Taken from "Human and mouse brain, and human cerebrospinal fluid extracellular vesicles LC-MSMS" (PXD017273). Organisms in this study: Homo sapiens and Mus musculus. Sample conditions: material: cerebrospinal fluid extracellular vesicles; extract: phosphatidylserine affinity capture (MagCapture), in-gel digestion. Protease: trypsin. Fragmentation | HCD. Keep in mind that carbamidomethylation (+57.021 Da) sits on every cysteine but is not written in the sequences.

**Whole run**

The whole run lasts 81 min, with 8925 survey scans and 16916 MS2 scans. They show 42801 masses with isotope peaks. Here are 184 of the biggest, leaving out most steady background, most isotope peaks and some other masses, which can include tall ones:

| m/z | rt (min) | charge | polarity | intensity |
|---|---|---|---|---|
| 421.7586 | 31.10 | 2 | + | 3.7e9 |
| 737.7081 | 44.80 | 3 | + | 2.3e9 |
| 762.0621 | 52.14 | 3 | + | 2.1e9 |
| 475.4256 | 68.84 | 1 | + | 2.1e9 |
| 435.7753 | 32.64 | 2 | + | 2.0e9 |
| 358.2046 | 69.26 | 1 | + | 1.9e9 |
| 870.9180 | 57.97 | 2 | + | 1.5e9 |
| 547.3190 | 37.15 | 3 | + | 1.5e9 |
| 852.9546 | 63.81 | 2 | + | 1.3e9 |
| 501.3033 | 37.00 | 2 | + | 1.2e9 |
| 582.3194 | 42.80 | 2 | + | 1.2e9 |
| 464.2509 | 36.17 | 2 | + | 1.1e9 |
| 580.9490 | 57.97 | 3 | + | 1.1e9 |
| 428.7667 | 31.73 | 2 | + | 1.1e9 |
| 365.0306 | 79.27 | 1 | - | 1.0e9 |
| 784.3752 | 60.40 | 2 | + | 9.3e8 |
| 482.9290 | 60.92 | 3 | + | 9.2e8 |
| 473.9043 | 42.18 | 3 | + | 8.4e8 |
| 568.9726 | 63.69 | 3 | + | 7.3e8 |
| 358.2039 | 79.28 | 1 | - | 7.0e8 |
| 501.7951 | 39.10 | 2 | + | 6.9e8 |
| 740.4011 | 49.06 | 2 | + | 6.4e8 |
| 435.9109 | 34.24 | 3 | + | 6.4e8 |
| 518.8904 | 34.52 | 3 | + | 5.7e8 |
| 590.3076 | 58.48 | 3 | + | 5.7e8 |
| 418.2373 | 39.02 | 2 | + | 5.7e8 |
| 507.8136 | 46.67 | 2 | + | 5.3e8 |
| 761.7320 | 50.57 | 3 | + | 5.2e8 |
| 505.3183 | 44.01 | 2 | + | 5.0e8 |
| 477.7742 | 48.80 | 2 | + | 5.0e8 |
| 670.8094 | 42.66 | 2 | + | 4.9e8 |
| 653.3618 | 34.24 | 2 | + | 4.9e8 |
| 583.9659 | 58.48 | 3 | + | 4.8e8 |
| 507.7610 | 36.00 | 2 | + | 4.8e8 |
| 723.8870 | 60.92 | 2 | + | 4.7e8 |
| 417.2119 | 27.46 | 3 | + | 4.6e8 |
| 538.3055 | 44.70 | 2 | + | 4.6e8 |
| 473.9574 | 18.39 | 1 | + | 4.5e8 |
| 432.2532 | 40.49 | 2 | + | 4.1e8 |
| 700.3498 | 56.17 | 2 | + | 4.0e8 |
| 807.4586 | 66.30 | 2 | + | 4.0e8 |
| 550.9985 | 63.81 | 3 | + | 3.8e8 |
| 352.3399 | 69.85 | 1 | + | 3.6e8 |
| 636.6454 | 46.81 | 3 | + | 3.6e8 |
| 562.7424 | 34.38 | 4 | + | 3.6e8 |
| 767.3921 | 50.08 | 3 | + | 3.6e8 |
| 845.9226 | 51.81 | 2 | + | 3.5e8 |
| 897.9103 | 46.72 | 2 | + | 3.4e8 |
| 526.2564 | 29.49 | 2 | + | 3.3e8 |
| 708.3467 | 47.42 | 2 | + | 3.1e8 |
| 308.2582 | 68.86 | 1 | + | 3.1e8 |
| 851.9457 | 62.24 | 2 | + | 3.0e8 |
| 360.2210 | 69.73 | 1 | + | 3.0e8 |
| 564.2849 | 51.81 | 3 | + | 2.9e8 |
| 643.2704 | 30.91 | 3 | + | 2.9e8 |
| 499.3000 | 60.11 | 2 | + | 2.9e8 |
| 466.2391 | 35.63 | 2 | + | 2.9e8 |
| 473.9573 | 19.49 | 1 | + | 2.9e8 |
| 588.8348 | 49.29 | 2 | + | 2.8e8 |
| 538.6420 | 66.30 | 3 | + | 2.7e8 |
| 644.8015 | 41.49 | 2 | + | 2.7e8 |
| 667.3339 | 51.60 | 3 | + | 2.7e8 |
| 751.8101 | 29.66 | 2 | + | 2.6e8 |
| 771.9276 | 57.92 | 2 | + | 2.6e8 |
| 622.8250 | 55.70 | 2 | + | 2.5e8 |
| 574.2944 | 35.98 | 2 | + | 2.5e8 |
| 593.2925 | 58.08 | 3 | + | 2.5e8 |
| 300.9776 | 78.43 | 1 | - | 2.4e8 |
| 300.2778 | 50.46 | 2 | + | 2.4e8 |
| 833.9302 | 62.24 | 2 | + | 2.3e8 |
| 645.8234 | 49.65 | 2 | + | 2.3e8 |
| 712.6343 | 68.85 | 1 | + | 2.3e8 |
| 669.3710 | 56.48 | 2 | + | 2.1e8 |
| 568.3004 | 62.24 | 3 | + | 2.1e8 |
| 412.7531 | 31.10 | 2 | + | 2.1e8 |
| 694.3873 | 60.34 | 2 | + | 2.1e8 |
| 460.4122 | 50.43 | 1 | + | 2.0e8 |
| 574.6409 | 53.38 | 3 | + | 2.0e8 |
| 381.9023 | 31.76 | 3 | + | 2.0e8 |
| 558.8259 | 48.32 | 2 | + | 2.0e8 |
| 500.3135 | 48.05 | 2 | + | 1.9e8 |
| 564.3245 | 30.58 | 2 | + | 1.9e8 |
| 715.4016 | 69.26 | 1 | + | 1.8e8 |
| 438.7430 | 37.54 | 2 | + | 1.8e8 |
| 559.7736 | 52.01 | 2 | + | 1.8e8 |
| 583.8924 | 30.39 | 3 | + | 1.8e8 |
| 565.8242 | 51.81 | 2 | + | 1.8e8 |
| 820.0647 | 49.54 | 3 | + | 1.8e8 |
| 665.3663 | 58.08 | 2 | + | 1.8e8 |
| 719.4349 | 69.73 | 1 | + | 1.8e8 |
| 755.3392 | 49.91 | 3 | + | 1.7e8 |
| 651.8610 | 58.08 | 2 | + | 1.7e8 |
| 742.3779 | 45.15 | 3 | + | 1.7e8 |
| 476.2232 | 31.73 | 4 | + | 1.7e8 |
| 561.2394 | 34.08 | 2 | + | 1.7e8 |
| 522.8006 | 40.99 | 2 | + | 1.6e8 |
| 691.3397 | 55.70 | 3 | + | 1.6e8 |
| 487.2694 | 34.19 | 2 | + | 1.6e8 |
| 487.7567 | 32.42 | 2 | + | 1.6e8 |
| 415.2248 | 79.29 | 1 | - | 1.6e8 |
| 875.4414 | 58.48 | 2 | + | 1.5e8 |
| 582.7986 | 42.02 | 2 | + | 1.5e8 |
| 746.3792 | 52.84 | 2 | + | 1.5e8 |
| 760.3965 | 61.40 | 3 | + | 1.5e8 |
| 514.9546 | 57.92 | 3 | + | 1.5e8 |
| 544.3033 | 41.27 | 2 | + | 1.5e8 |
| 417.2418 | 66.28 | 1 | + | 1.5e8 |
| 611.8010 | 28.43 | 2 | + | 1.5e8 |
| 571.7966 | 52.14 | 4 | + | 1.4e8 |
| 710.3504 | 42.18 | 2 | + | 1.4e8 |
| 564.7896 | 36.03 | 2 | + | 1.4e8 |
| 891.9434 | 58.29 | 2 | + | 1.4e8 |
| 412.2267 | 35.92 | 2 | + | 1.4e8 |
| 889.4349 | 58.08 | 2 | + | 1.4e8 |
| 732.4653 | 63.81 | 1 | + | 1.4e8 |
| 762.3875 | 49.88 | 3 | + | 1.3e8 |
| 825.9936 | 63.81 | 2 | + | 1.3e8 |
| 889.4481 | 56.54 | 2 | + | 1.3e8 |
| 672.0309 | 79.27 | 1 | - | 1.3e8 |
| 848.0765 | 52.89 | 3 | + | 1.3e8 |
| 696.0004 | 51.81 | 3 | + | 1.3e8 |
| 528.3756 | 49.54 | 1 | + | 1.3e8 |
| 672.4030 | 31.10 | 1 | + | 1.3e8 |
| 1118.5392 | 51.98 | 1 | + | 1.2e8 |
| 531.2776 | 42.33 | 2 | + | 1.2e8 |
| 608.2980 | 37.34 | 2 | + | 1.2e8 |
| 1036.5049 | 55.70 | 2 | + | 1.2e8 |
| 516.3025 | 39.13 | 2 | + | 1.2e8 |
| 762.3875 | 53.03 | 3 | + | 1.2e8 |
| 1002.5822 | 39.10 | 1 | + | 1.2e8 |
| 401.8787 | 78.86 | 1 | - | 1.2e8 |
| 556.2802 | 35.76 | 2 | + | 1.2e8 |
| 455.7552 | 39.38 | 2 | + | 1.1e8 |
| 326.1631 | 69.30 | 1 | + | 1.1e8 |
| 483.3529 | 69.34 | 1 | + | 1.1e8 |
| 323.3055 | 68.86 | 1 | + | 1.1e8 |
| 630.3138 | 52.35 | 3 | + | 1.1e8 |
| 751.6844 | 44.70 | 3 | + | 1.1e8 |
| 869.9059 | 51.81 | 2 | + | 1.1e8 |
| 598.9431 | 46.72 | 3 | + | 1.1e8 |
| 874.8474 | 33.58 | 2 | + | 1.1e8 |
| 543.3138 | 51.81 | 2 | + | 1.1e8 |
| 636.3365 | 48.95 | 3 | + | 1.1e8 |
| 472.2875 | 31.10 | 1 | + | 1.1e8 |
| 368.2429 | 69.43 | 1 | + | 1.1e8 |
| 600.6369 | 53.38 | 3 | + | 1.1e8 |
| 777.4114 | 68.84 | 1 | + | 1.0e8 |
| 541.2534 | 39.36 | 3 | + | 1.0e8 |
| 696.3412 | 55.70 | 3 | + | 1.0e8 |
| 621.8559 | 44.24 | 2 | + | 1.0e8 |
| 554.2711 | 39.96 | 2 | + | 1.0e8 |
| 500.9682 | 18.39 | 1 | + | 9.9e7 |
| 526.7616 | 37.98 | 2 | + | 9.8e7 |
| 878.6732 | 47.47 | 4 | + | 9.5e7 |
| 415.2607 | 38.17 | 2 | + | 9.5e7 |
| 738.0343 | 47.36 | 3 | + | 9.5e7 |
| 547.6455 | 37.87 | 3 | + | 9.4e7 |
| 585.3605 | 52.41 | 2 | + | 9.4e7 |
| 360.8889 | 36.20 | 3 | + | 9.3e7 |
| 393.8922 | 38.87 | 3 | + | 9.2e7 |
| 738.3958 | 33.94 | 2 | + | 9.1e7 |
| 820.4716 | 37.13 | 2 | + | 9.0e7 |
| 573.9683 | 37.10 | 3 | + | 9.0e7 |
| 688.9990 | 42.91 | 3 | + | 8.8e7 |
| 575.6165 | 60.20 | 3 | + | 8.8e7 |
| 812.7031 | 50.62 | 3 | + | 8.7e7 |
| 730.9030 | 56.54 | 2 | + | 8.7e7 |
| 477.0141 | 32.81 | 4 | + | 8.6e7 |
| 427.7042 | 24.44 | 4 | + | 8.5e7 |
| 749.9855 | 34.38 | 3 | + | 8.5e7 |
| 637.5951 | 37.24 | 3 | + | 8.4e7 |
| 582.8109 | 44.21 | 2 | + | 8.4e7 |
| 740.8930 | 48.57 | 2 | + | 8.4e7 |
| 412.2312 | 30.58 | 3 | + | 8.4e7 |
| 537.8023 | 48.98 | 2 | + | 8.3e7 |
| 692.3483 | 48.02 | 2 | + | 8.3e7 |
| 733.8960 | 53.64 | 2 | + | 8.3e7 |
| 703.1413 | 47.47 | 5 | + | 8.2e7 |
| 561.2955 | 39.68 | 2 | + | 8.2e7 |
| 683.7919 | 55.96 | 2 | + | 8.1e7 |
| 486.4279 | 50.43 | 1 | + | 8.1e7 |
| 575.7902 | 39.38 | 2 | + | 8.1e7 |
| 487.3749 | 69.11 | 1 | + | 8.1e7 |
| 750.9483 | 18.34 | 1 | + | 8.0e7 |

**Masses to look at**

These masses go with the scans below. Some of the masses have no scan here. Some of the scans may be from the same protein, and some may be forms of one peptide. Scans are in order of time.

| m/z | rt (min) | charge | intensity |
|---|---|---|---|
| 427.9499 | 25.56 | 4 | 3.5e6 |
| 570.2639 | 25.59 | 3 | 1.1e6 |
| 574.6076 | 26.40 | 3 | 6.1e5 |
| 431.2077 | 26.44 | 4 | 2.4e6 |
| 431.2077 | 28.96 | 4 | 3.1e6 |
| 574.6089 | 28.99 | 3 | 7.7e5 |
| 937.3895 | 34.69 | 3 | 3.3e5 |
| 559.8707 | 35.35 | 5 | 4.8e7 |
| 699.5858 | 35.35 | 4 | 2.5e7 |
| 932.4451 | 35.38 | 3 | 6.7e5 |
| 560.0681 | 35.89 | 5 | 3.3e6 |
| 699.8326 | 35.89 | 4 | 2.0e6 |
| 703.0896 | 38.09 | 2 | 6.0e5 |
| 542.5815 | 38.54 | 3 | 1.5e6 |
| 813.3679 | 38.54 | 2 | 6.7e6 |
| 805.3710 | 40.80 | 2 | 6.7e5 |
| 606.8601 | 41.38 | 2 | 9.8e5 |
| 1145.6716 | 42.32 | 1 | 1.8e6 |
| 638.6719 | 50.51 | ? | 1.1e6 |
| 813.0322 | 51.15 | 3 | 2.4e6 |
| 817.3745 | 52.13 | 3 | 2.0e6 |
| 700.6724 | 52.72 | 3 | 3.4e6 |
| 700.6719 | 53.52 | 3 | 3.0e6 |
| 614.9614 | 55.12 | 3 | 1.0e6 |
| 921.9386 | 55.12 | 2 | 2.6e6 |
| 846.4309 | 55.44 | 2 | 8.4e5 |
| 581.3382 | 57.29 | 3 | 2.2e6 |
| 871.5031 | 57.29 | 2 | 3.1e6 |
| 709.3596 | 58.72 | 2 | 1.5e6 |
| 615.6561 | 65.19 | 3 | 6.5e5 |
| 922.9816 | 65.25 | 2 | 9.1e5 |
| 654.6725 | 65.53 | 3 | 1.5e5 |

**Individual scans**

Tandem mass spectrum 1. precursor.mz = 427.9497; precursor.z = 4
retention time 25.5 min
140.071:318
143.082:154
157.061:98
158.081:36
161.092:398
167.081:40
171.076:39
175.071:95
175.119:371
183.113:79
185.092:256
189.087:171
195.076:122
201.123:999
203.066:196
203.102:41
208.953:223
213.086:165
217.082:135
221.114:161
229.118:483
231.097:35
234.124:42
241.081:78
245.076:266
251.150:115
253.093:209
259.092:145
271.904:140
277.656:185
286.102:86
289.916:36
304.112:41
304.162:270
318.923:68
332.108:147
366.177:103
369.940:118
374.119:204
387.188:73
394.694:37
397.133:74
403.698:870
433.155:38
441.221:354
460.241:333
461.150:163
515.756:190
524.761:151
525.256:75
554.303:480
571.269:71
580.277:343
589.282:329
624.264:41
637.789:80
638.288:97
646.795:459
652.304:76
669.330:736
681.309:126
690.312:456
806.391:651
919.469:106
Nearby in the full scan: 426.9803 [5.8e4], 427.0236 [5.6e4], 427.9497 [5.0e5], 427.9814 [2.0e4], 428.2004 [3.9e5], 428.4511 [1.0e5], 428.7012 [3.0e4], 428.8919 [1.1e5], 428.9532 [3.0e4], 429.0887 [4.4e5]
Annotated peaks:
201.123,a2
403.698,y6 2+
669.330,y5
806.391,y6
229.118,b2
554.303,y4
646.795,y10 2+
690.312,y11 2+
161.092,internal TS-CO
175.119,y1
441.221,y3
580.277,y9-H2O 2+
460.241,y7 2+
589.282,y9 2+
304.162,y2
245.076,internal DE
253.093,internal HD
374.119,internal DEE
203.066,internal SD
515.756,y8-H2O 2+
277.656,y4 2+
189.087,internal TS
213.086,internal ET-H2O
461.150,internal SDEE
221.114,y3 2+
524.761,y8 2+
332.108,internal SDE
259.092,internal EE
217.082,internal DE-CO
681.309,y11-H2O 2+
251.150,internal IH
919.469,y7
366.177,internal IHD
638.288,y10-NH3 2+
175.071,internal SD-CO
286.102,internal TSD-H2O
637.789,y10-H2O 2+
241.081,internal EE-H2O
652.304,y5-NH3
304.112,internal TSD
203.102,internal ET-CO
171.076,internal TS-H2O
433.155,internal ETSD
394.694,y6-H2O 2+
231.097,internal ET
Leading candidate: VETSDEEIHDLHQ(deam)R
Match probability: 0.99

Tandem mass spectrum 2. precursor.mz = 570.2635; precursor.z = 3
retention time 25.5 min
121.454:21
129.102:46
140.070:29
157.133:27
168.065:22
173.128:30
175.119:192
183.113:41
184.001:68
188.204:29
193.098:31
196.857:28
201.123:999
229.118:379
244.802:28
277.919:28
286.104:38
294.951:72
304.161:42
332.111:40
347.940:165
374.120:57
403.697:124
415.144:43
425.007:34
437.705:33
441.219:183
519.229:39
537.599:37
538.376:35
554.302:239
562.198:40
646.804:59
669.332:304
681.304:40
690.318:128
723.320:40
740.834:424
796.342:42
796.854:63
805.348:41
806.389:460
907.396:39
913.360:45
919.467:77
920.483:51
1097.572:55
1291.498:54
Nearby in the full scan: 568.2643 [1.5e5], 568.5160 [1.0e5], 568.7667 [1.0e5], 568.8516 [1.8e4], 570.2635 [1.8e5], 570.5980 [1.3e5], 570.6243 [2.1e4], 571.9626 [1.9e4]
Same neutral mass as scan 1, at another charge and at about the same time. Recurring here: scan 1's y3, y4, y5, y6, y6 2+, y7, y10 2+ and y11 2+.
Annotated peaks:
201.123,a2
806.389,y6
740.834,y12 2+
229.118,b2
669.332,y5
554.302,y4
175.119,y1
441.219,y3
690.318,y11 2+
403.697,y6 2+
919.467,y7
796.854,y13-NH3 2+
646.804,y10 2+
374.120,internal DEE
796.342,y13-H2O 2+
304.161,y2
805.348,y13 2+
681.304,y11-H2O 2+
Leading candidate: VETSDEEIHDLHQ(deam)R
Match probability: 0.99

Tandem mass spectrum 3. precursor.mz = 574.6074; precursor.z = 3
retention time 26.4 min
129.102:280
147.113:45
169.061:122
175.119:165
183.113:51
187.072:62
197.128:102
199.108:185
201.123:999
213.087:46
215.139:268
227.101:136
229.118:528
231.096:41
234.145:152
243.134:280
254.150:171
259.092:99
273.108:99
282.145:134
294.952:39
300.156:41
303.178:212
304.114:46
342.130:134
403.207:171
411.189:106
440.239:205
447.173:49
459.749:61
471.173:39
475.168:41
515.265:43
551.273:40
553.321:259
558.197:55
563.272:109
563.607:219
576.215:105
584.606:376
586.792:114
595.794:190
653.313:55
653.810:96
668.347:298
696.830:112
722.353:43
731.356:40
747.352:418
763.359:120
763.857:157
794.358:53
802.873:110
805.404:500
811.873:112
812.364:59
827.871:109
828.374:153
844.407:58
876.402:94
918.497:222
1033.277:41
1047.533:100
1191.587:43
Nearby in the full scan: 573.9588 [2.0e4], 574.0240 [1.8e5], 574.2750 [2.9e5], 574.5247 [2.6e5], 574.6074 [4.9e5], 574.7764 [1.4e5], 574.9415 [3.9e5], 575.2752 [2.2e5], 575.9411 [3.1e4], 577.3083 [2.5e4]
Compared with scan 1, this peptide measures about 13.03 Da heavier. Shared peaks include scan 1's b2 and y1. Shifted by that mass, divided by the ion's charge: that scan's y9 2+ to 595.794, y10 2+ to 653.313, y11 2+ to 696.830.
Annotated peaks:
201.123,a2
229.118,b2
805.404,y6
747.352,y12 2+
668.347,y5
243.134,internal EI
215.139,internal EI-CO
553.321,y4
918.497,y7
303.178,y2
440.239,y3
595.794,y9 2+
403.207,y6 2+
175.119,y1
586.792,y9-H2O 2+
811.873,y13 2+
696.830,y11 2+
802.873,y13-H2O 2+
1047.533,y8
259.092,internal DE(me)
273.108,internal E(me)E
459.749,y7 2+
653.313,y10 2+
447.173,internal TSDE(me)
304.114,internal TSD
213.087,internal ET-H2O
515.265,y8-H2O 2+
475.168,internal SDE(me)E
231.096,internal ET
Leading candidate: VETSDE(me)EIHDLHQR
Match probability: 0.80
Not ruled out: VETSDEE(me)IHDLHQR 0.05

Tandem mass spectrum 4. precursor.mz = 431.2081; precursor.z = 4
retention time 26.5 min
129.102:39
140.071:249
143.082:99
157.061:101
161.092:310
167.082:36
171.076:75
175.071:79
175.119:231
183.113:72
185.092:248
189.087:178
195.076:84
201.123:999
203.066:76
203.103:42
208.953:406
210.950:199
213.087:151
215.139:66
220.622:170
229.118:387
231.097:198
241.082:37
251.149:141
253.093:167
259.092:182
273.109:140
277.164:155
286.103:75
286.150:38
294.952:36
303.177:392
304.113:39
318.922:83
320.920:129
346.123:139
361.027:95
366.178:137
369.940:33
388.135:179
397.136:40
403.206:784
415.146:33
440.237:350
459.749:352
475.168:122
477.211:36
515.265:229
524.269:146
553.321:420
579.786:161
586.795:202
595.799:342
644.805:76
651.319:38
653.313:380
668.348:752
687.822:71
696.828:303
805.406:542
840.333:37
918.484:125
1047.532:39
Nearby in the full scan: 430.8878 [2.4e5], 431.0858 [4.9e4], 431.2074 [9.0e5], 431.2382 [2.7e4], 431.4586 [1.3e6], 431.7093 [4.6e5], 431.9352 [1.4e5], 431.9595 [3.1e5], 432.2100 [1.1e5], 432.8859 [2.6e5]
Relative to scan 1, the neutral mass is about 13.03 Da heavier. The peaks in common include that scan's b2 and y1. Shifted by that mass, divided by the ion's charge: that scan's y9 2+ to 595.799, y10 2+ to 653.313, y11 2+ to 696.828.
Annotated peaks:
201.123,a2
403.206,y6 2+
668.348,y5
805.406,y6
553.321,y4
303.177,y2
229.118,b2
653.313,y10 2+
459.749,y7 2+
440.237,y3
595.799,y9 2+
161.092,internal TS-CO
696.828,y11 2+
175.119,y1
515.265,y8-H2O 2+
586.795,y9-H2O 2+
231.097,internal ET
259.092,internal DE(me)
388.135,internal DE(me)E
189.087,internal TS
220.622,y3 2+
253.093,internal HD
277.164,y4 2+
213.087,internal ET-H2O
524.269,y8 2+
251.149,internal IH
273.109,internal E(me)E
346.123,internal SDE(me)
366.178,internal IHD
918.484,y7
475.168,internal SDE(me)E
175.071,internal SD-CO
203.066,internal SD
644.805,y10-NH3 2+
286.103,internal TSD-H2O
171.076,internal TS-H2O
687.822,y11-H2O 2+
203.103,internal ET-CO
304.113,internal TSD
1047.532,y8
286.150,y2-NH3
651.319,y5-NH3
241.082,internal DE(me)-H2O
Leading candidate: VETSDE(me)EIHDLHQR
Match probability: 0.90

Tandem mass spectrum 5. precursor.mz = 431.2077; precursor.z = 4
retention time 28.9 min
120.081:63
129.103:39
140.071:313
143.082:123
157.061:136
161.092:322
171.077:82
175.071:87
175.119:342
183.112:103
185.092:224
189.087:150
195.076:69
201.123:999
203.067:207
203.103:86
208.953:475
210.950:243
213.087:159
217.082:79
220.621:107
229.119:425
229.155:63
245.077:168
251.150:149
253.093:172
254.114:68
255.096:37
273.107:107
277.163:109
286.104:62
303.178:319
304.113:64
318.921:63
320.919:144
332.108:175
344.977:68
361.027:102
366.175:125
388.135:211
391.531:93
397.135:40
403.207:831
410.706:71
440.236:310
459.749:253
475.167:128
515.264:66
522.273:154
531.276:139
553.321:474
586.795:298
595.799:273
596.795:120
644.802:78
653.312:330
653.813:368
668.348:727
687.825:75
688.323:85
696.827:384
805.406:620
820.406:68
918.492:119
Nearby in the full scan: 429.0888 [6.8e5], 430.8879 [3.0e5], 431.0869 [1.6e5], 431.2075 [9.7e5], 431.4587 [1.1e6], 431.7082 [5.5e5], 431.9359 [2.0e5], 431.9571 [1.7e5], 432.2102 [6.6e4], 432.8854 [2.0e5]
The same precursor as scan 4, but 2 min later. A modification may sit on another residue here, which would move the fragments between the two sites. Shared peaks include scan 4's y5, y6, y6 2+, y7, y7 2+, y9 2+, y10 2+ and y11 2+.
Annotated peaks:
201.123,a2
403.207,y6 2+
668.348,y5
805.406,y6
553.321,y4
229.119,b2
696.827,y11 2+
653.813,y10 2+ 13C
175.119,y1
653.312,y10 2+
161.092,internal TS-CO
303.178,y2
440.236,y3
586.795,y9-H2O 2+
595.799,y9 2+
459.749,y7 2+
388.135,internal DEE(me)
203.067,internal SD
332.108,internal SDE
253.093,internal HD
245.077,internal DE
522.273,y8-H2O 2+
189.087,internal TS
251.150,internal IH
531.276,y8 2+
475.167,internal SDEE(me)
366.175,internal IHD
918.492,y7
277.163,y4 2+
273.107,internal EE(me)
220.621,y3 2+
175.071,internal SD-CO
688.323,y11-H2O 2+ 13C
171.077,internal TS-H2O
217.082,internal DE-CO
644.802,y10-NH3 2+
687.825,y11-H2O 2+
304.113,internal TSD
286.104,internal TSD-H2O
255.096,internal EE(me)-H2O
Leading candidate: VETSDEE(me)IHDLHQR
Match probability: 0.80
Not ruled out: VETSDE(me)EIHDLHQR 0.10

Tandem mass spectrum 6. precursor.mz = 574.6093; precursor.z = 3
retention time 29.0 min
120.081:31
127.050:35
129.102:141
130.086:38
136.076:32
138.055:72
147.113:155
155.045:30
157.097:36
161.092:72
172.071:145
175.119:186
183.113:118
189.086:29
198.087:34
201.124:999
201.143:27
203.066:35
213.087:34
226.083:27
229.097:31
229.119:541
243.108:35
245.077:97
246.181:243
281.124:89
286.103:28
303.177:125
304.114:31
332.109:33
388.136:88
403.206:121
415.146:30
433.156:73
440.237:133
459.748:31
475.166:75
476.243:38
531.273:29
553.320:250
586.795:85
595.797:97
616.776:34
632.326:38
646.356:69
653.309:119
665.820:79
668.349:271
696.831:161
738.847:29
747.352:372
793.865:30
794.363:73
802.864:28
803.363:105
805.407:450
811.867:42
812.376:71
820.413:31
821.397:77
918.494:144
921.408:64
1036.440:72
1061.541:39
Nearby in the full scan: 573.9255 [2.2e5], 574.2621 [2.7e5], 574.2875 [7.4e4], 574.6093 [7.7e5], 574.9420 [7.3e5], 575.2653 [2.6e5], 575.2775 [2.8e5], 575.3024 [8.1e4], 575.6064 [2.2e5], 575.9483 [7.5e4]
The same neutral mass as scan 4, at another charge, but 3 min later. A modification may sit on another residue here, which would move the fragments between the two sites. Shared peaks include that scan's y5, y6, y6 2+, y7, y7 2+, y9 2+, y10 2+ and y11 2+.
Annotated peaks:
201.124,a2
229.119,b2
805.407,y6
747.352,y12 2+
668.349,y5
553.320,y4
175.119,y1
696.831,y11 2+
918.494,y7
440.237,y3
303.177,y2
403.206,y6 2+
653.309,y10 2+
803.363,y13-NH3 2+
595.797,y9 2+
245.077,internal DE
388.136,internal DEE(me)
586.795,y9-H2O 2+
475.166,internal SDEE(me)
433.156,internal ETSD
1036.440,b9-H2O
161.092,internal TS-CO
811.867,y13 2+
1061.541,y8
203.066,internal SD
332.109,internal SDE
304.114,internal TSD
459.748,y7 2+
531.273,y8 2+
189.086,internal TS
738.847,y12-NH3 2+
286.103,internal TSD-H2O
802.864,y13-H2O 2+
Leading candidate: VETSDEE(me)IHDLHQR
Match probability: 0.85

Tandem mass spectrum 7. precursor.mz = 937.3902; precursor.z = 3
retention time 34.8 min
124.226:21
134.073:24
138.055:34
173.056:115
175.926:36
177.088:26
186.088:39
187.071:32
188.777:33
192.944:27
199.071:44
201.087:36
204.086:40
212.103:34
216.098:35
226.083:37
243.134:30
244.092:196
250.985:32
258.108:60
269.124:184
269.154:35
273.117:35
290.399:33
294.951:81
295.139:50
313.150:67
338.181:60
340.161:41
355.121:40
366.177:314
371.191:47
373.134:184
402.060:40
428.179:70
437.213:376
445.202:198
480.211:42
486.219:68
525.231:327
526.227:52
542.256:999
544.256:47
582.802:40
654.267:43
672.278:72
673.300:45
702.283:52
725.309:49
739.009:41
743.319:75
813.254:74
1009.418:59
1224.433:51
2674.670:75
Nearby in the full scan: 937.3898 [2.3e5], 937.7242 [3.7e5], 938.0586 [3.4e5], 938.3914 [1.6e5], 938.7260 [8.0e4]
Annotated peaks:
542.256,y6
437.213,internal PPGNA
525.231,b6-H2O
366.177,internal PPGN
445.202,y5
244.092,b3
269.124,internal PGN
373.134,b4
173.056,b2
743.319,b8
672.278,b7
428.179,y5-NH3
486.219,b5
313.150,internal TPN
258.108,internal GAE
702.283,y7
295.139,internal TPN-H2O
725.309,b8-H2O
371.191,internal GAEL
654.267,b7-H2O
340.161,internal PGNA
355.121,b4-H2O
186.088,internal NA
226.083,b3-H2O
201.087,internal AE
216.098,a3
273.117,y3-H2O
212.103,internal PN
187.071,internal GE
243.134,internal EL
177.088,y2
Leading candidate: DGAELGEAGGSTPNTVTM(ox)EM(ox)QCPPGNAS
Match probability: 0.90

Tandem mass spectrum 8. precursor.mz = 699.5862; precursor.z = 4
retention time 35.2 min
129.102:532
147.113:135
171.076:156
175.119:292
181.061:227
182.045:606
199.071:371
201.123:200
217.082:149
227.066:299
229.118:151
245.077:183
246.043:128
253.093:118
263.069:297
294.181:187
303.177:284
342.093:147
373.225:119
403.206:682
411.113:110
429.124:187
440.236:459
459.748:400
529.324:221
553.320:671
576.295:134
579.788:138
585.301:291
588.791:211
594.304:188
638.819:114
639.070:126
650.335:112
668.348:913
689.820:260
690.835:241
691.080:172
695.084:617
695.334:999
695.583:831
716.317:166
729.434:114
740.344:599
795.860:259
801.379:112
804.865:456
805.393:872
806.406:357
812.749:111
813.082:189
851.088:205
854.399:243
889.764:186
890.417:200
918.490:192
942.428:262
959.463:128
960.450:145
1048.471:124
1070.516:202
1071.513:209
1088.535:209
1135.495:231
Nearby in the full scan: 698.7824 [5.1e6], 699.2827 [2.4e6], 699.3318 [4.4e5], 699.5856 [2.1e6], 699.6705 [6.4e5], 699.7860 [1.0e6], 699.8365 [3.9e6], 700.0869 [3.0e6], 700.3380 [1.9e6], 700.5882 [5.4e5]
Compared with scan 6, the neutral mass is about 1073.51 Da heavier. Shared peaks include scan 6's y1, y2, y3, y4, y5, y6 2+, y7 and y7 2+.
Annotated peaks:
695.334,p-NH3 4+
668.348,y5
695.583,p-NH3 4+ 13C
403.206,y6 2+
553.320,y4
695.084,p-H2O 4+
740.344,y12 2+
440.236,y3
804.865,y13 2+
459.748,y7 2+
227.066,b2-H2O
175.119,y1
585.301,b10-H2O 2+
303.177,y2
942.428,b8-H2O
689.820,y11 2+
795.860,y13-H2O 2+
854.399,y14 2+
529.324,internal RPFK
588.791,y9 2+
1071.513,b9-NH3
1088.535,b9
851.088,y21 3+
1070.516,b9-H2O
201.123,internal SI
918.490,y7
813.082,y20 3+ 13C
594.304,b10 2+
429.124,b4-H2O
245.077,b2
716.317,b6
229.118,internal VE
217.082,a2
342.093,b3-H2O
960.450,b8
579.788,y9-H2O 2+
373.225,internal PFK
253.093,internal HD
650.335,y5-H2O
801.379,b14-H2O 2+
812.749,y20 3+
Leading candidate: EDDSIRPFKVETSDEEIHDLHQR
Match probability: 0.99

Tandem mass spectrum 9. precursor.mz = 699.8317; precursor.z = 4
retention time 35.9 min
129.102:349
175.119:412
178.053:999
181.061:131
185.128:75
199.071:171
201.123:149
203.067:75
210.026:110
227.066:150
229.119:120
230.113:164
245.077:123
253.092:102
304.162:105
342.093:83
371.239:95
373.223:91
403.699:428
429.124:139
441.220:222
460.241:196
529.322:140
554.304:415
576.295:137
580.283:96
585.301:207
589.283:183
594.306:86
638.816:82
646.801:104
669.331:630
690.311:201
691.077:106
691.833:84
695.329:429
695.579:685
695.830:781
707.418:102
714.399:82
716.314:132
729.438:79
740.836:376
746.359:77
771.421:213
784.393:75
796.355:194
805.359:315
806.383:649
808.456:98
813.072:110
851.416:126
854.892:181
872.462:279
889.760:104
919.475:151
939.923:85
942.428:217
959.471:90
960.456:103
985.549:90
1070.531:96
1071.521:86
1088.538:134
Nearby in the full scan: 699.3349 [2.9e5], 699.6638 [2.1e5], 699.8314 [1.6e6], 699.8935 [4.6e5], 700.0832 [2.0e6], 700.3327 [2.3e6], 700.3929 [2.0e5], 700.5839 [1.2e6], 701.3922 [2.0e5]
Relative to scan 8, the neutral mass is about 0.98 Da heavier. The peaks in common include that scan's b2, b6, b9, b10 2+ and y1. Shifted by that mass, divided by the ion's charge: that scan's y2 to 304.162, y3 to 441.220, y4 to 554.304, y5 to 669.331, y6 2+ to 403.699.
Annotated peaks:
695.830,p-NH3 4+ 13C
695.579,p-NH3 4+
806.383,y6
669.331,y5
695.329,p-H2O 4+
403.699,y6 2+
554.304,y4
175.119,y1
740.836,y12 2+
805.359,y13 2+
441.220,y3
942.428,b8-H2O
585.301,b10-H2O 2+
690.311,y11 2+
460.241,y7 2+
589.283,y9 2+
854.892,y14 2+
919.475,y7
227.066,b2-H2O
201.123,internal SI
529.322,internal RPFK
429.124,b4-H2O
1088.538,b9
716.314,b6
851.416,y21 3+
245.077,b2
229.119,internal VE
813.072,y20 3+
304.162,y2
889.760,y22 3+
646.801,y10 2+
253.092,internal HD
580.283,y9-H2O 2+
1070.531,b9-H2O
373.223,internal PFK
594.306,b10 2+
342.093,b3-H2O
638.816,y21 4+
203.067,internal DS
Leading candidate: EDDSIRPFKVETSDEEIHDLHQ(deam)R
Match probability: 0.99

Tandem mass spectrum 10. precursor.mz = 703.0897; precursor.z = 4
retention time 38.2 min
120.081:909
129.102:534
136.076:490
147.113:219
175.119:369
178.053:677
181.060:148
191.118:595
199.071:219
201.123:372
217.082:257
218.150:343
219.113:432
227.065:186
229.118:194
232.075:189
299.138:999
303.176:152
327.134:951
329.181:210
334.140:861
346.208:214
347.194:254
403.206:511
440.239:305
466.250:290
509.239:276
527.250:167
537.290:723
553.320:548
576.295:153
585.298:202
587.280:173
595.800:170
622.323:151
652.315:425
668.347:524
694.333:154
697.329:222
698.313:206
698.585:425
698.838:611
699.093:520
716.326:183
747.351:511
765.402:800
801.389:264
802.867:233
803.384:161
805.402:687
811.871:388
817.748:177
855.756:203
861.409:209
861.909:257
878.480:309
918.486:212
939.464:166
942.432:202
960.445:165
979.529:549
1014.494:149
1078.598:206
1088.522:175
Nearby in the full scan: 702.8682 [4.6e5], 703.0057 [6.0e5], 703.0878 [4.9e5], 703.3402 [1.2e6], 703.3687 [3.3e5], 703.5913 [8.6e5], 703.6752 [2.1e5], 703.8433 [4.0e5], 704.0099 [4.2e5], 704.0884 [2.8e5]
Annotated peaks:
120.081,immonium F
805.402,y6
698.838,p-NH3 4+
553.320,y4
668.347,y5
699.093,p-NH3 4+ 13C
403.206,y6 2+
747.351,y12 2+
698.585,p-H2O 4+
811.871,y13 2+
175.119,y1
440.239,y3
801.389,b14-H2O 2+
217.082,a2
861.909,y14 2+ 13C
802.867,y13-H2O 2+
918.486,y7
861.409,y14 2+
698.313,b6-H2O
855.756,y21 3+
942.432,b8-H2O
585.298,b10-H2O 2+
227.065,b2-H2O
716.326,b6
1088.522,b9
587.280,y9-NH3 2+
595.800,y9 2+
960.445,b8
303.176,y2
Leading candidate: EDDSIRPFKVETSDEE(me)IHDLHQR
Match probability: 0.45
Not ruled out: EDDSIRPFKVETSDE(me)EIHDLHQR 0.45

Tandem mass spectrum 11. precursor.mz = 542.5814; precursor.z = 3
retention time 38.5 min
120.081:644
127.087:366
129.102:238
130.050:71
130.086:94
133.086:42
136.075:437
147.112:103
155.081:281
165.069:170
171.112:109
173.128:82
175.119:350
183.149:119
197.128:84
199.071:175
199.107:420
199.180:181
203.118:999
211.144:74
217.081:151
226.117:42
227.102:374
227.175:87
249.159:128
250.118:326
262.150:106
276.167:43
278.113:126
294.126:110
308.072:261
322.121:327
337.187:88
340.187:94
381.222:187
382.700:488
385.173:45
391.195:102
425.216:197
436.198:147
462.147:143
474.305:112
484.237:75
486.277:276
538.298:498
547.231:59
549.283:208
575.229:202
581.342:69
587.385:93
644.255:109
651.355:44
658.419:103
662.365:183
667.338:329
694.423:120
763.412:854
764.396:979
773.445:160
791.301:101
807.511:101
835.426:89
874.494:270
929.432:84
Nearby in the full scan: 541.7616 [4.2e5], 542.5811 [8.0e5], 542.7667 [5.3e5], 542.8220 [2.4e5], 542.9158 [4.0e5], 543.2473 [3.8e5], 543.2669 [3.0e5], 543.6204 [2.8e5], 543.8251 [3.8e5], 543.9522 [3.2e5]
Annotated peaks:
764.396,y6
538.298,y4
382.700,y6 2+
136.075,immonium Y
175.119,y1
667.338,y5
308.072,b2
575.229,b5
425.216,y3
462.147,b4
644.255,b6-H2O
262.150,y2
791.301,b7
340.187,internal PEL
835.426,y7
484.237,internal PGLSE
547.231,a5
385.173,internal SEAP
Leading candidate: M(ox)CPGLSEAPELYSR
Match probability: 0.99

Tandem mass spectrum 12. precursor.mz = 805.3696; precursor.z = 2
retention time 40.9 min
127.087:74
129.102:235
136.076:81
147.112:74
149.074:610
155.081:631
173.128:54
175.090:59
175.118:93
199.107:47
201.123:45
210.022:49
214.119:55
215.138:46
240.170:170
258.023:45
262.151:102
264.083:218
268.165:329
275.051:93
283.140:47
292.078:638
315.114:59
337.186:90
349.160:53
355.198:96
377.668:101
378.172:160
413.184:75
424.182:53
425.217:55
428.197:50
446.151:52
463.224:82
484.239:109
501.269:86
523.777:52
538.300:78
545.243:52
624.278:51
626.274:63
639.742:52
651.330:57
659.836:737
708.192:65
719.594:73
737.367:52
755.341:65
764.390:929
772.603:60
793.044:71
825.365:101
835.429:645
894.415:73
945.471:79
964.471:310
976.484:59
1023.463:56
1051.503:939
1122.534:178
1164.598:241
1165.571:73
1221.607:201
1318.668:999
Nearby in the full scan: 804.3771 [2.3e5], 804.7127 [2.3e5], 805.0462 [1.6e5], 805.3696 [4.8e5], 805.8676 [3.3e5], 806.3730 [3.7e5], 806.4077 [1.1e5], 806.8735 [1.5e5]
Against scan 11, the neutral mass is about 16.00 Da lighter. Recurring here: scan 11's y1, y2, y3, y4, y6 and y7. Moved by the same mass: scan 11's b2 to 292.078, b4 to 446.151.
Annotated peaks:
1318.668,y12
1051.503,y9
764.390,y6
659.836,y12 2+
835.429,y7
292.078,b2
155.081,internal PG
268.165,internal PGL
964.471,y8
1164.598,y10
264.083,a2
1221.607,y11
484.239,internal PGLSE
262.151,y2
355.198,internal PGLS
175.118,y1
136.076,immonium Y
538.300,y4
127.087,internal PG-CO
315.114,internal CPG
651.330,y12-NH3 2+
425.217,y3
173.128,internal LS-CO
446.151,b4
428.197,internal CPGL
201.123,internal LS
Leading candidate: MCPGLSEAPELYSR
Match probability: 0.99

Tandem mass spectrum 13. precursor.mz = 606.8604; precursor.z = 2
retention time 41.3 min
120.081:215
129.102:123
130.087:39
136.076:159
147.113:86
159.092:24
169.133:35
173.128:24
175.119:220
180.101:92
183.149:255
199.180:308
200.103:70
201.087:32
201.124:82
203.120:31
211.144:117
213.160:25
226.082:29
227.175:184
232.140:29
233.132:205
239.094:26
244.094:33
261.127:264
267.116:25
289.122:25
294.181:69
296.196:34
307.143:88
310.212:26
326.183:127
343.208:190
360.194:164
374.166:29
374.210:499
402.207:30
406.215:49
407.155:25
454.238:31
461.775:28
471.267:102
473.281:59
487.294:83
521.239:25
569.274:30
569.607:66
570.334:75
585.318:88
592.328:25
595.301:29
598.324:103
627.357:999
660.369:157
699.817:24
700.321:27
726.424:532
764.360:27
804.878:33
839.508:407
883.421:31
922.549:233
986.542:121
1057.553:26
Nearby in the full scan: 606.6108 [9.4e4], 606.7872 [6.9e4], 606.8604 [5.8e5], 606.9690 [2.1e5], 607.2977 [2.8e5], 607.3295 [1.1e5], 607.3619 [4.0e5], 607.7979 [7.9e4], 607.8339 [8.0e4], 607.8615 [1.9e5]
Annotated peaks:
627.357,y6
726.424,y7
374.210,b3
839.508,y8
199.180,a2
261.127,internal LM(ox)
922.549,y9-CH4SO
175.119,y1
233.132,internal LM(ox)-CO
343.208,y3
227.175,b2
360.194,internal M(ox)LV
326.183,y3-NH3
986.542,y9
471.267,y4
487.294,b4
570.334,y5
473.281,internal LM(ox)LV
454.238,y4-NH3
310.212,b3-CH4SO
213.160,internal LV
Leading candidate: ILM(ox)LVGVQPAR
Match probability: 0.99

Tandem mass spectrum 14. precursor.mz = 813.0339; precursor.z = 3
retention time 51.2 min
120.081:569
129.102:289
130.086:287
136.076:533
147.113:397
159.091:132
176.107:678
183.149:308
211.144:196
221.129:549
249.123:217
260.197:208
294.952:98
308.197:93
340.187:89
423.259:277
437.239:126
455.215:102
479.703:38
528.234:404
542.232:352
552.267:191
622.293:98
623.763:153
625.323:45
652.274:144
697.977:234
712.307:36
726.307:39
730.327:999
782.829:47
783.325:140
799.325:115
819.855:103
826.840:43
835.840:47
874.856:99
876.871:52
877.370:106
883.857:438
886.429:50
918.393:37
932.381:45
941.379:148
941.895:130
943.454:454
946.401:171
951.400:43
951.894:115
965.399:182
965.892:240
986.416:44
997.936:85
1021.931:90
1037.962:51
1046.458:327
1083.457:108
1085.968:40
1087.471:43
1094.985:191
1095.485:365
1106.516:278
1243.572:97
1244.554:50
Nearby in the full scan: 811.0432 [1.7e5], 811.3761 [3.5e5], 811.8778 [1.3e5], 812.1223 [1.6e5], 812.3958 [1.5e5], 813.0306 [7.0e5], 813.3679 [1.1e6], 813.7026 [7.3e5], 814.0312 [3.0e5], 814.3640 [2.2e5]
Annotated peaks:
730.327,y18 3+
120.081,immonium F
221.129,a2
136.076,immonium Y
943.454,y8
147.113,y1
1095.485,y18 2+ 13C
1046.458,y17 2+
183.149,internal PL-CO
129.102,y1-H2O
130.086,y1-NH3
1106.516,y9
423.259,y3
697.977,y17 3+
249.123,b2
260.197,y2
211.144,internal PL
552.267,internal PPLED
1094.985,y18 2+
941.895,b16-NH3 2+
437.239,internal PPLE
877.370,y14 2+ 13C
455.215,internal PLED
622.293,y10 2+
1243.572,y10
308.197,internal PPL
340.187,internal PLE
997.936,y16 2+
876.871,y14 2+
886.429,y7
625.323,y5
932.381,y15-H2O 2+
Leading candidate: FTPPLEDSCFHYGFNSN(deam)YLK
Match probability: 0.90
Not ruled out: FTPPLEDSCFHYGFN(deam)SNYLK 0.05

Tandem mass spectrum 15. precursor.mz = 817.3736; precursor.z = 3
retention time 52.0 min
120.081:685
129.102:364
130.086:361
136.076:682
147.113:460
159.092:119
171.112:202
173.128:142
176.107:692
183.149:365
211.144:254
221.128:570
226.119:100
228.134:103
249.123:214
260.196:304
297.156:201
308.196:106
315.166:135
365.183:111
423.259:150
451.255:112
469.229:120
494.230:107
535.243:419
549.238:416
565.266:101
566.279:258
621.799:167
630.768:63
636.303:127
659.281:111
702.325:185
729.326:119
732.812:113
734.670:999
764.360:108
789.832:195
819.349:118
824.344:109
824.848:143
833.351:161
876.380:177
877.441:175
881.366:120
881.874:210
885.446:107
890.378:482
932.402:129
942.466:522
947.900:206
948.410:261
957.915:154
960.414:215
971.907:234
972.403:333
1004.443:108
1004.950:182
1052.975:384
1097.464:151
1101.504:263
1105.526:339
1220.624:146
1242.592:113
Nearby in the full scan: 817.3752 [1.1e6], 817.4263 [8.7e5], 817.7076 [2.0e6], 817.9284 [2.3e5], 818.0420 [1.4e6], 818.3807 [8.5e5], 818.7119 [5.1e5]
Against scan 14, this peptide measures about 13.02 Da heavier. Recurring here: scan 14's b2, y1, y2 and y3. Shifted by that mass, divided by the ion's charge: that scan's y16 2+ to 1004.443, y17 2+ to 1052.975, y18 2+ to 1101.504, y18 3+ to 734.670.
Annotated peaks:
734.670,y18 3+
120.081,immonium F
136.076,immonium Y
221.128,a2
942.466,y8
147.113,y1
1052.975,y17 2+
129.102,y1-H2O
130.086,y1-NH3
1105.526,y9
260.196,y2
1101.504,y18 2+
948.410,b16-H2O 2+
566.279,internal PPLE(me)D
249.123,b2
947.900,y15 2+
1004.950,y16 2+ 13C
876.380,y14 2+
621.799,y10 2+
423.259,y3
469.229,internal PLE(me)D
1242.592,y10
451.255,internal PPLE(me)
1004.443,y16 2+
885.446,y7
308.196,internal PPL
Leading candidate: FTPPLE(me)DSCFHYGFNSNYLK
Match probability: 0.90

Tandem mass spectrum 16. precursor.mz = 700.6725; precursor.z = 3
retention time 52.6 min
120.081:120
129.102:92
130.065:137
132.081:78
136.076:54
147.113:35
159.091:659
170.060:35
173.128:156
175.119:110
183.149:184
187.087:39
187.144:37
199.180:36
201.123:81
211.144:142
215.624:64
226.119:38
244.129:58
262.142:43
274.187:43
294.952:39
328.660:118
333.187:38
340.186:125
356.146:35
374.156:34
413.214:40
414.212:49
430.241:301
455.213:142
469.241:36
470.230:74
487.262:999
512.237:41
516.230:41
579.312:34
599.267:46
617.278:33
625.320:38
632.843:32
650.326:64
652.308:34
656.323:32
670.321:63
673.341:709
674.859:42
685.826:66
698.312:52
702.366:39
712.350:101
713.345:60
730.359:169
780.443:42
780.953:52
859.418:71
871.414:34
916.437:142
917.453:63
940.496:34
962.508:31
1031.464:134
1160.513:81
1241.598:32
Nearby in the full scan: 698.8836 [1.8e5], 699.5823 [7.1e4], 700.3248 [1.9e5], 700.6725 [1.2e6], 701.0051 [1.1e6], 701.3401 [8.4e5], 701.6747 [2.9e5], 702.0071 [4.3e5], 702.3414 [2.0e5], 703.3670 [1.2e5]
Annotated peaks:
487.262,y5
673.341,y6
159.091,immonium W
430.241,y4
183.149,internal LP-CO
730.359,b6
455.213,internal PLED
211.144,internal LP
916.437,y8
1031.464,y9
340.186,internal PLE
328.660,y6-NH3 2+
175.119,y1
712.350,b6-H2O
1160.513,y10
470.230,y5-NH3
859.418,y7
685.826,y12 2+
215.624,y4 2+
244.129,b2
698.312,internal PLEDGW
414.212,b7 2+
599.267,b5-H2O
516.230,b4
512.237,internal PLEDG
413.214,y4-NH3
187.087,b3 2+
702.366,a6
333.187,y3
226.119,b2-H2O
356.146,b3-NH3
940.496,b8
374.156,internal EE(me)T
617.278,b5
1241.598,b11
656.323,y6-NH3
Leading candidate: DKEE(me)TLPLEDGWWGPGTR
Match probability: 0.65
Not ruled out: DKE(me)ETLPLEDGWWGPGTR 0.20

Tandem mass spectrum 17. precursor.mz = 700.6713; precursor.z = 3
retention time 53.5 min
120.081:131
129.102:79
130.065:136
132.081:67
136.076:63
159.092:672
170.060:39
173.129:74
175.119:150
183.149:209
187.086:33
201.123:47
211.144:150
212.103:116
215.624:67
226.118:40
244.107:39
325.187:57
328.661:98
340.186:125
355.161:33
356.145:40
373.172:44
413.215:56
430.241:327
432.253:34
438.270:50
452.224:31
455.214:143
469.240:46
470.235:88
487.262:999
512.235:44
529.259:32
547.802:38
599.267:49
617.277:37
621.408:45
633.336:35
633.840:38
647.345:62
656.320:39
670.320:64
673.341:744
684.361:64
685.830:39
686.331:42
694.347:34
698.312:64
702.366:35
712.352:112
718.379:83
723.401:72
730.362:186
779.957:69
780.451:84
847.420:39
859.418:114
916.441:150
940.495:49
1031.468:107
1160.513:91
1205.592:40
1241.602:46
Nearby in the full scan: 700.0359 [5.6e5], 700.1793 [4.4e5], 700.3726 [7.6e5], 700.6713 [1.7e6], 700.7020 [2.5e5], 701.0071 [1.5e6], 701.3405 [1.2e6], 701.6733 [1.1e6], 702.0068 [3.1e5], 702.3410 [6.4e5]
Annotated peaks:
487.262,y5
673.341,y6
159.092,immonium W
430.241,y4
183.149,internal LP-CO
730.362,b6
916.441,y8
175.119,y1
211.144,internal LP
455.214,internal PLED
340.186,internal PLE
212.103,internal GPG
859.418,y7
712.352,b6-H2O
1031.468,y9
328.661,y6-NH3 2+
1160.513,y10
470.235,y5-NH3
215.624,y4 2+
698.312,internal PLEDGW
413.215,y4-NH3
940.495,b8
599.267,b5-H2O
512.235,internal PLEDG
373.172,b3
686.331,y12 2+ 13C
356.145,b3-NH3
226.118,b2-H2O
244.107,internal GW
685.830,y12 2+
656.320,y6-NH3
617.277,b5
702.366,a6
355.161,b3-H2O
Leading candidate: DKEE(me)TLPLEDGWWGPGTR
Match probability: 0.85

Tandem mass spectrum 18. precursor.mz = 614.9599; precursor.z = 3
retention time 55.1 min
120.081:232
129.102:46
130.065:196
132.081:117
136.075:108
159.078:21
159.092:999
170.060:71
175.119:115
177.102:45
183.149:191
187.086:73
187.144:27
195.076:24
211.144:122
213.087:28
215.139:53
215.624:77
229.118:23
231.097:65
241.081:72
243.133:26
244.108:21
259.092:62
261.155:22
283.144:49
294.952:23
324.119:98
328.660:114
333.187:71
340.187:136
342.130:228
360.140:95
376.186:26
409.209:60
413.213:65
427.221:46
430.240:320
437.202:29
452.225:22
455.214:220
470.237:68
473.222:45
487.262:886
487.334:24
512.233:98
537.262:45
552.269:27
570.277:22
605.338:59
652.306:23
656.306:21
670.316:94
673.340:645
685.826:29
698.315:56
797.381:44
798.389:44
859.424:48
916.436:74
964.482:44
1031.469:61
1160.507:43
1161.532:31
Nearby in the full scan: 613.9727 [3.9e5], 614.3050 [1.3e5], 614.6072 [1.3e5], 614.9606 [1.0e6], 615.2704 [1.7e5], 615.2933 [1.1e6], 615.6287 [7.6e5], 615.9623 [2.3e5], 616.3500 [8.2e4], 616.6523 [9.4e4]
Relative to scan 17, the neutral mass is about 257.13 Da lighter. Shared peaks include that scan's y4 2+, y5, y6, y7, y8, y9, y10 and y12 2+. Moved by the same mass: scan 17's b5 to 360.140 (b3 here), b6 to 473.222 (b4 here).
Annotated peaks:
159.092,immonium W
487.262,y5
673.340,y6
430.240,y4
342.130,b3-H2O
455.214,b4-H2O
183.149,internal LP-CO
340.187,internal PLE
211.144,internal LP
175.119,y1
328.660,y6-NH3 2+
512.233,internal PLEDG
360.140,b3
215.624,y4 2+
916.436,y8
241.081,b2-H2O
333.187,y3
470.237,y5-NH3
231.097,a2
413.213,y4-NH3
259.092,b2
1031.469,y9
698.315,internal PLEDGW
215.139,internal TL
859.424,y7
473.222,b4
1160.507,y10
685.826,y12 2+
187.144,internal TL-CO
552.269,b5-H2O
243.133,internal LE
570.277,b5
159.078,internal GT
244.108,internal GW
Leading candidate: EETLPLEDGWWGPGTR
Match probability: 0.99

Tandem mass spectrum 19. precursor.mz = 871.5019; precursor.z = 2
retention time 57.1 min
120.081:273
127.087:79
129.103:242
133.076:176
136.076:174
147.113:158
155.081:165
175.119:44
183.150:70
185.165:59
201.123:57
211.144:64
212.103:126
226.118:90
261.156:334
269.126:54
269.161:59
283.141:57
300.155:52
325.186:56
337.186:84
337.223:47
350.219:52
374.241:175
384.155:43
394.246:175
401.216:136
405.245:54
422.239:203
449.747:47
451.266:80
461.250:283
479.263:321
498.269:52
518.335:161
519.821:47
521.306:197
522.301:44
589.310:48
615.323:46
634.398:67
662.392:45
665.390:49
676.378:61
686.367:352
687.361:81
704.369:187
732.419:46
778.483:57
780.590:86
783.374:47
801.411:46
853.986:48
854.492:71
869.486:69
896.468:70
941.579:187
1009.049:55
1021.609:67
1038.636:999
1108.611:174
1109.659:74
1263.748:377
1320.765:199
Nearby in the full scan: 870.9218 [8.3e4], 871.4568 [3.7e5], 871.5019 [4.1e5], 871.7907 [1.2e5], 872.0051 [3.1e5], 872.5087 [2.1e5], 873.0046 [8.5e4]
Annotated peaks:
1038.636,y9
1263.748,y12
686.367,b9-H2O
261.156,y2
479.263,b6
461.250,b6-H2O
120.081,immonium F
129.103,y1-H2O
422.239,b5
1320.765,y13
521.306,y4
704.369,b9
941.579,y8
374.241,y3
394.246,a5
1108.611,b13
155.081,b2
518.335,internal PPPLL
147.113,y1
212.103,b3
226.118,internal PGA
451.266,a6
127.087,a2
1109.659,y10
183.150,internal PL-CO
634.398,y5
1021.609,y9-NH3
211.144,internal PL
676.378,a9
283.141,internal GPGA
325.186,internal GPLG
519.821,y9 2+
801.411,b10
615.323,b8-H2O
Leading candidate: GPGPLGPGAPPPLLFLNK
Match probability: 0.98

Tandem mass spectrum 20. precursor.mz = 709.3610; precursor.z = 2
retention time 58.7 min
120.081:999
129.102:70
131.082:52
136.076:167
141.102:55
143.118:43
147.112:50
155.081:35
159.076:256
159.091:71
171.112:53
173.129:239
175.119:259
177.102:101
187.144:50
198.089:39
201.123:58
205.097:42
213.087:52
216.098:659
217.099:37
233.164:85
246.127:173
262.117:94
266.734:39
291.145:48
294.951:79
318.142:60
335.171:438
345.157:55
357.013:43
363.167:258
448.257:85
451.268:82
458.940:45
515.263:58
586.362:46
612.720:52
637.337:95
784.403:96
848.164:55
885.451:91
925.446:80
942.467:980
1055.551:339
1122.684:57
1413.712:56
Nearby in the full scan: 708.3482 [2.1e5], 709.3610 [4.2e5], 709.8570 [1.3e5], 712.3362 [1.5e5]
Annotated peaks:
120.081,immonium F
942.467,y8
216.098,b3
335.171,a4
1055.551,y9
175.119,y1
363.167,b4
159.076,b2
136.076,immonium Y
177.102,internal GF-CO
784.403,y6
637.337,y5
262.117,internal GGF
885.451,y7
451.268,y3
925.446,y8-NH3
515.263,b6-H2O
345.157,b4-H2O
171.112,internal LG
131.082,a2
143.118,internal LG-CO
205.097,internal GF
198.089,b3-H2O
Leading candidate: TGGFLGTFADYIR
Match probability: 0.99

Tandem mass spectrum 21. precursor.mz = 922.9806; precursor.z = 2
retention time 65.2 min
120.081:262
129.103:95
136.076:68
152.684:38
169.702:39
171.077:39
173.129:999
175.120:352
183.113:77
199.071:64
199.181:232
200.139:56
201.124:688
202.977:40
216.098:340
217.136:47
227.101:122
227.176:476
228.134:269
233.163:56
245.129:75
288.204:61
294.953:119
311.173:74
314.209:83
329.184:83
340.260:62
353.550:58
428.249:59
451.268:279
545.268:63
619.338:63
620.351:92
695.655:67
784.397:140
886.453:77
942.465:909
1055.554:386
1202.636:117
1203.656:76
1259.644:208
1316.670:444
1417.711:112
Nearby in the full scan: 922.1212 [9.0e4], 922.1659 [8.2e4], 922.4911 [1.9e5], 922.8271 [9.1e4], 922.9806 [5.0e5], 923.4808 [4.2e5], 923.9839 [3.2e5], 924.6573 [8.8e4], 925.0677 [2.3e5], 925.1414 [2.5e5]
Compared with scan 20, this peptide measures about 427.24 Da heavier. Recurring here: scan 20's y1, y3, y6, y8 and y9.
Annotated peaks:
173.129,a2
942.465,y8
201.124,b2
227.176,internal IL
1316.670,y12
1055.554,y9
175.120,y1
216.098,internal NT
451.268,y3
228.134,internal LN
120.081,immonium F
199.181,internal IL-CO
1259.644,y11
784.397,y6
1202.636,y10
1417.711,y13
314.209,b3
329.184,internal LNT
183.113,b2-H2O
311.173,internal LNT-H2O
136.076,immonium Y
288.204,y2
428.249,b4
200.139,internal LN-CO
Leading candidate: SILNTGGFLGTFADYIR
Match probability: 0.99

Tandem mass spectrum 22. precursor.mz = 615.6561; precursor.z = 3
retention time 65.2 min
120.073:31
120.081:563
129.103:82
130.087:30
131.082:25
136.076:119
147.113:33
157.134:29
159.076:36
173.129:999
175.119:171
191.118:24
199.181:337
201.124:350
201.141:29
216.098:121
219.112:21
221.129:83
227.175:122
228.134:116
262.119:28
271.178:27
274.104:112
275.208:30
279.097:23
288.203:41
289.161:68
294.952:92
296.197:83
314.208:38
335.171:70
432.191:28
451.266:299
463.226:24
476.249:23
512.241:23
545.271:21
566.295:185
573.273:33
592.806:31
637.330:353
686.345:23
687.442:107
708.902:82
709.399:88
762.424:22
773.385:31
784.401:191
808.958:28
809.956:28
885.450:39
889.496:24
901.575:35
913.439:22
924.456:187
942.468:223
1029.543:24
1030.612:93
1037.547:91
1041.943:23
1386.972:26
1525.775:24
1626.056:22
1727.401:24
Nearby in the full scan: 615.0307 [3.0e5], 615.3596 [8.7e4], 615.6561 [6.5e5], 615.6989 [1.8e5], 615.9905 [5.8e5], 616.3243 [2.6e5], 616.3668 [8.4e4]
Same neutral mass as scan 21, in a different charge state and at about the same time. Recurring here: that scan's b2, b3, y1, y2, y3, y6 and y8.
Annotated peaks:
173.129,a2
120.081,immonium F
637.330,y5
201.124,b2
199.181,internal IL-CO
451.266,y3
942.468,y8
784.401,y6
924.456,y8-H2O
566.295,y4
175.119,y1
227.175,internal IL
216.098,internal NT
136.076,immonium Y
228.134,internal LN
1037.547,y9-H2O
296.197,b3-H2O
288.203,y2
885.450,y7
314.208,b3
159.076,internal TG
592.806,y10-H2O 2+
773.385,b8-NH3
262.119,internal GGF
271.178,y2-NH3
131.082,internal TG-CO
191.118,internal FA-CO
463.226,y8-NH3 2+
279.097,internal DY
219.112,internal FA
Leading candidate: SILNTGGFLGTFADYIR
Match probability: 0.99

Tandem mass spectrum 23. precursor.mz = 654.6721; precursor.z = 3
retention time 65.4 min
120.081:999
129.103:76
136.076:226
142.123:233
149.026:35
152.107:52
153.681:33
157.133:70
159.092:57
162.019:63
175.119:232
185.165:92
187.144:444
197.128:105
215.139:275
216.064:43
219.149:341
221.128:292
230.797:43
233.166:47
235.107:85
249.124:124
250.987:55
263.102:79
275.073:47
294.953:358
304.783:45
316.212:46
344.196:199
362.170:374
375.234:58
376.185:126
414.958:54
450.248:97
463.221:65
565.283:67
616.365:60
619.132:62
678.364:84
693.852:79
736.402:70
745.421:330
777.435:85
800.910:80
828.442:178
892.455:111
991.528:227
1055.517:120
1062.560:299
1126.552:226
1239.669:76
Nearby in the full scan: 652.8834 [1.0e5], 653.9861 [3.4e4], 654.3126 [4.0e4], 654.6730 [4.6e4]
Annotated peaks:
120.081,immonium F
187.144,a2
362.170,internal FVD
1062.560,y9-CH4SO
221.128,internal TF-CO
215.139,b2
175.119,y1
136.076,immonium Y
1126.552,y9
344.196,b3-H2O
376.185,internal DFL
249.124,internal TF
1055.517,y8
892.455,y7
197.128,b2-H2O
450.248,y3
235.107,internal AY
777.435,y6
678.364,y5
800.910,y13 2+
693.852,y11 2+
263.102,internal DF
565.283,y4
463.221,internal TFVD
Leading candidate: ITFVDFLAYDVLDM(ox)KR
Match probability: 0.99

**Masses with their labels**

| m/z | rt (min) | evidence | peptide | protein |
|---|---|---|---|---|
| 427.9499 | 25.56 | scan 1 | VETSDEEIHDLHQ(deam)R | EPHX1 |
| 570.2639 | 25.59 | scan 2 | VETSDEEIHDLHQ(deam)R | EPHX1 |
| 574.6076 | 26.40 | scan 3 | VETSDE(me)EIHDLHQR (site uncertain) | EPHX1 |
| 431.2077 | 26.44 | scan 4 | VETSDE(me)EIHDLHQR | EPHX1 |
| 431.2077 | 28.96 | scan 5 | VETSDEE(me)IHDLHQR (site uncertain) | EPHX1 |
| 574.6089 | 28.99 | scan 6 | VETSDEE(me)IHDLHQR | EPHX1 |
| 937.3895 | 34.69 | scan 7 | DGAELGEAGGSTPNTVTM(ox)EM(ox)QCPPGNAS | MRGPRF |
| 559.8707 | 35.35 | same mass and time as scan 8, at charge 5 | EDDSIRPFKVETSDEEIHDLHQR | EPHX1 |
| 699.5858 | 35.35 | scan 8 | EDDSIRPFKVETSDEEIHDLHQR | EPHX1 |
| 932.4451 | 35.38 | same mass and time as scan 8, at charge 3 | EDDSIRPFKVETSDEEIHDLHQR | EPHX1 |
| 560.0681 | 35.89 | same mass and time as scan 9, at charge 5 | EDDSIRPFKVETSDEEIHDLHQ(deam)R | EPHX1 |
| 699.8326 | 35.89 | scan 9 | EDDSIRPFKVETSDEEIHDLHQ(deam)R | EPHX1 |
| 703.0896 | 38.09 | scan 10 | EDDSIRPFKVETSDEE(me)IHDLHQR (site uncertain) | EPHX1 |
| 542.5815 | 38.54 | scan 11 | M(ox)CPGLSEAPELYSR | MRGPRF |
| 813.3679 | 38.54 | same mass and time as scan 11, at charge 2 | M(ox)CPGLSEAPELYSR | MRGPRF |
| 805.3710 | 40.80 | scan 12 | MCPGLSEAPELYSR | MRGPRF |
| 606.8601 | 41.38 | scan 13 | ILM(ox)LVGVQPAR | SLC13A3 |
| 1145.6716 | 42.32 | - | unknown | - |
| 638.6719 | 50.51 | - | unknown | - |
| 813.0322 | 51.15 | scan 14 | FTPPLEDSCFHYGFNSN(deam)YLK (site uncertain) | EPHX1 |
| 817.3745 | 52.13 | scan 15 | FTPPLE(me)DSCFHYGFNSNYLK | EPHX1 |
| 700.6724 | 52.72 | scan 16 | DKEE(me)TLPLEDGWWGPGTR (site uncertain) | EPHX1 |
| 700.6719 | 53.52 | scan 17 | DKEE(me)TLPLEDGWWGPGTR | EPHX1 |
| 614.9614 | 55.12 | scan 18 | EETLPLEDGWWGPGTR | EPHX1 |
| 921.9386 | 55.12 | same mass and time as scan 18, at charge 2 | EETLPLEDGWWGPGTR | EPHX1 |
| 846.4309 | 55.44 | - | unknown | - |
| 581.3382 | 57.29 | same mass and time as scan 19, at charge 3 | GPGPLGPGAPPPLLFLNK | RTN1 |
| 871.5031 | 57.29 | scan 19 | GPGPLGPGAPPPLLFLNK | RTN1 |
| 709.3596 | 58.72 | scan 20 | TGGFLGTFADYIR | MRGPRF |
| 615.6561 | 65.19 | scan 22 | SILNTGGFLGTFADYIR | MRGPRF |
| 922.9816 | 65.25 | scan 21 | SILNTGGFLGTFADYIR | MRGPRF |
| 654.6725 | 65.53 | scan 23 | ITFVDFLAYDVLDM(ox)KR | GSTM5 |

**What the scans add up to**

- Scans 1, 2, 3, 4, 5, 6, 8, 9, 10, 14, 15, 16, 17 and 18: 5 peptides of Epoxide hydrolase 1 (EPHX1, P07099). These scans cover residues 22-39, 44-66 and 72-91 of its 455 residues.
- Scans 7, 11, 12, 20, 21 and 22: 4 peptides of Mas-related G-protein coupled receptor member F (MRGPRF, Q96AM1). These scans cover residues 17-30, 100-116 and 316-343 of its 343 residues.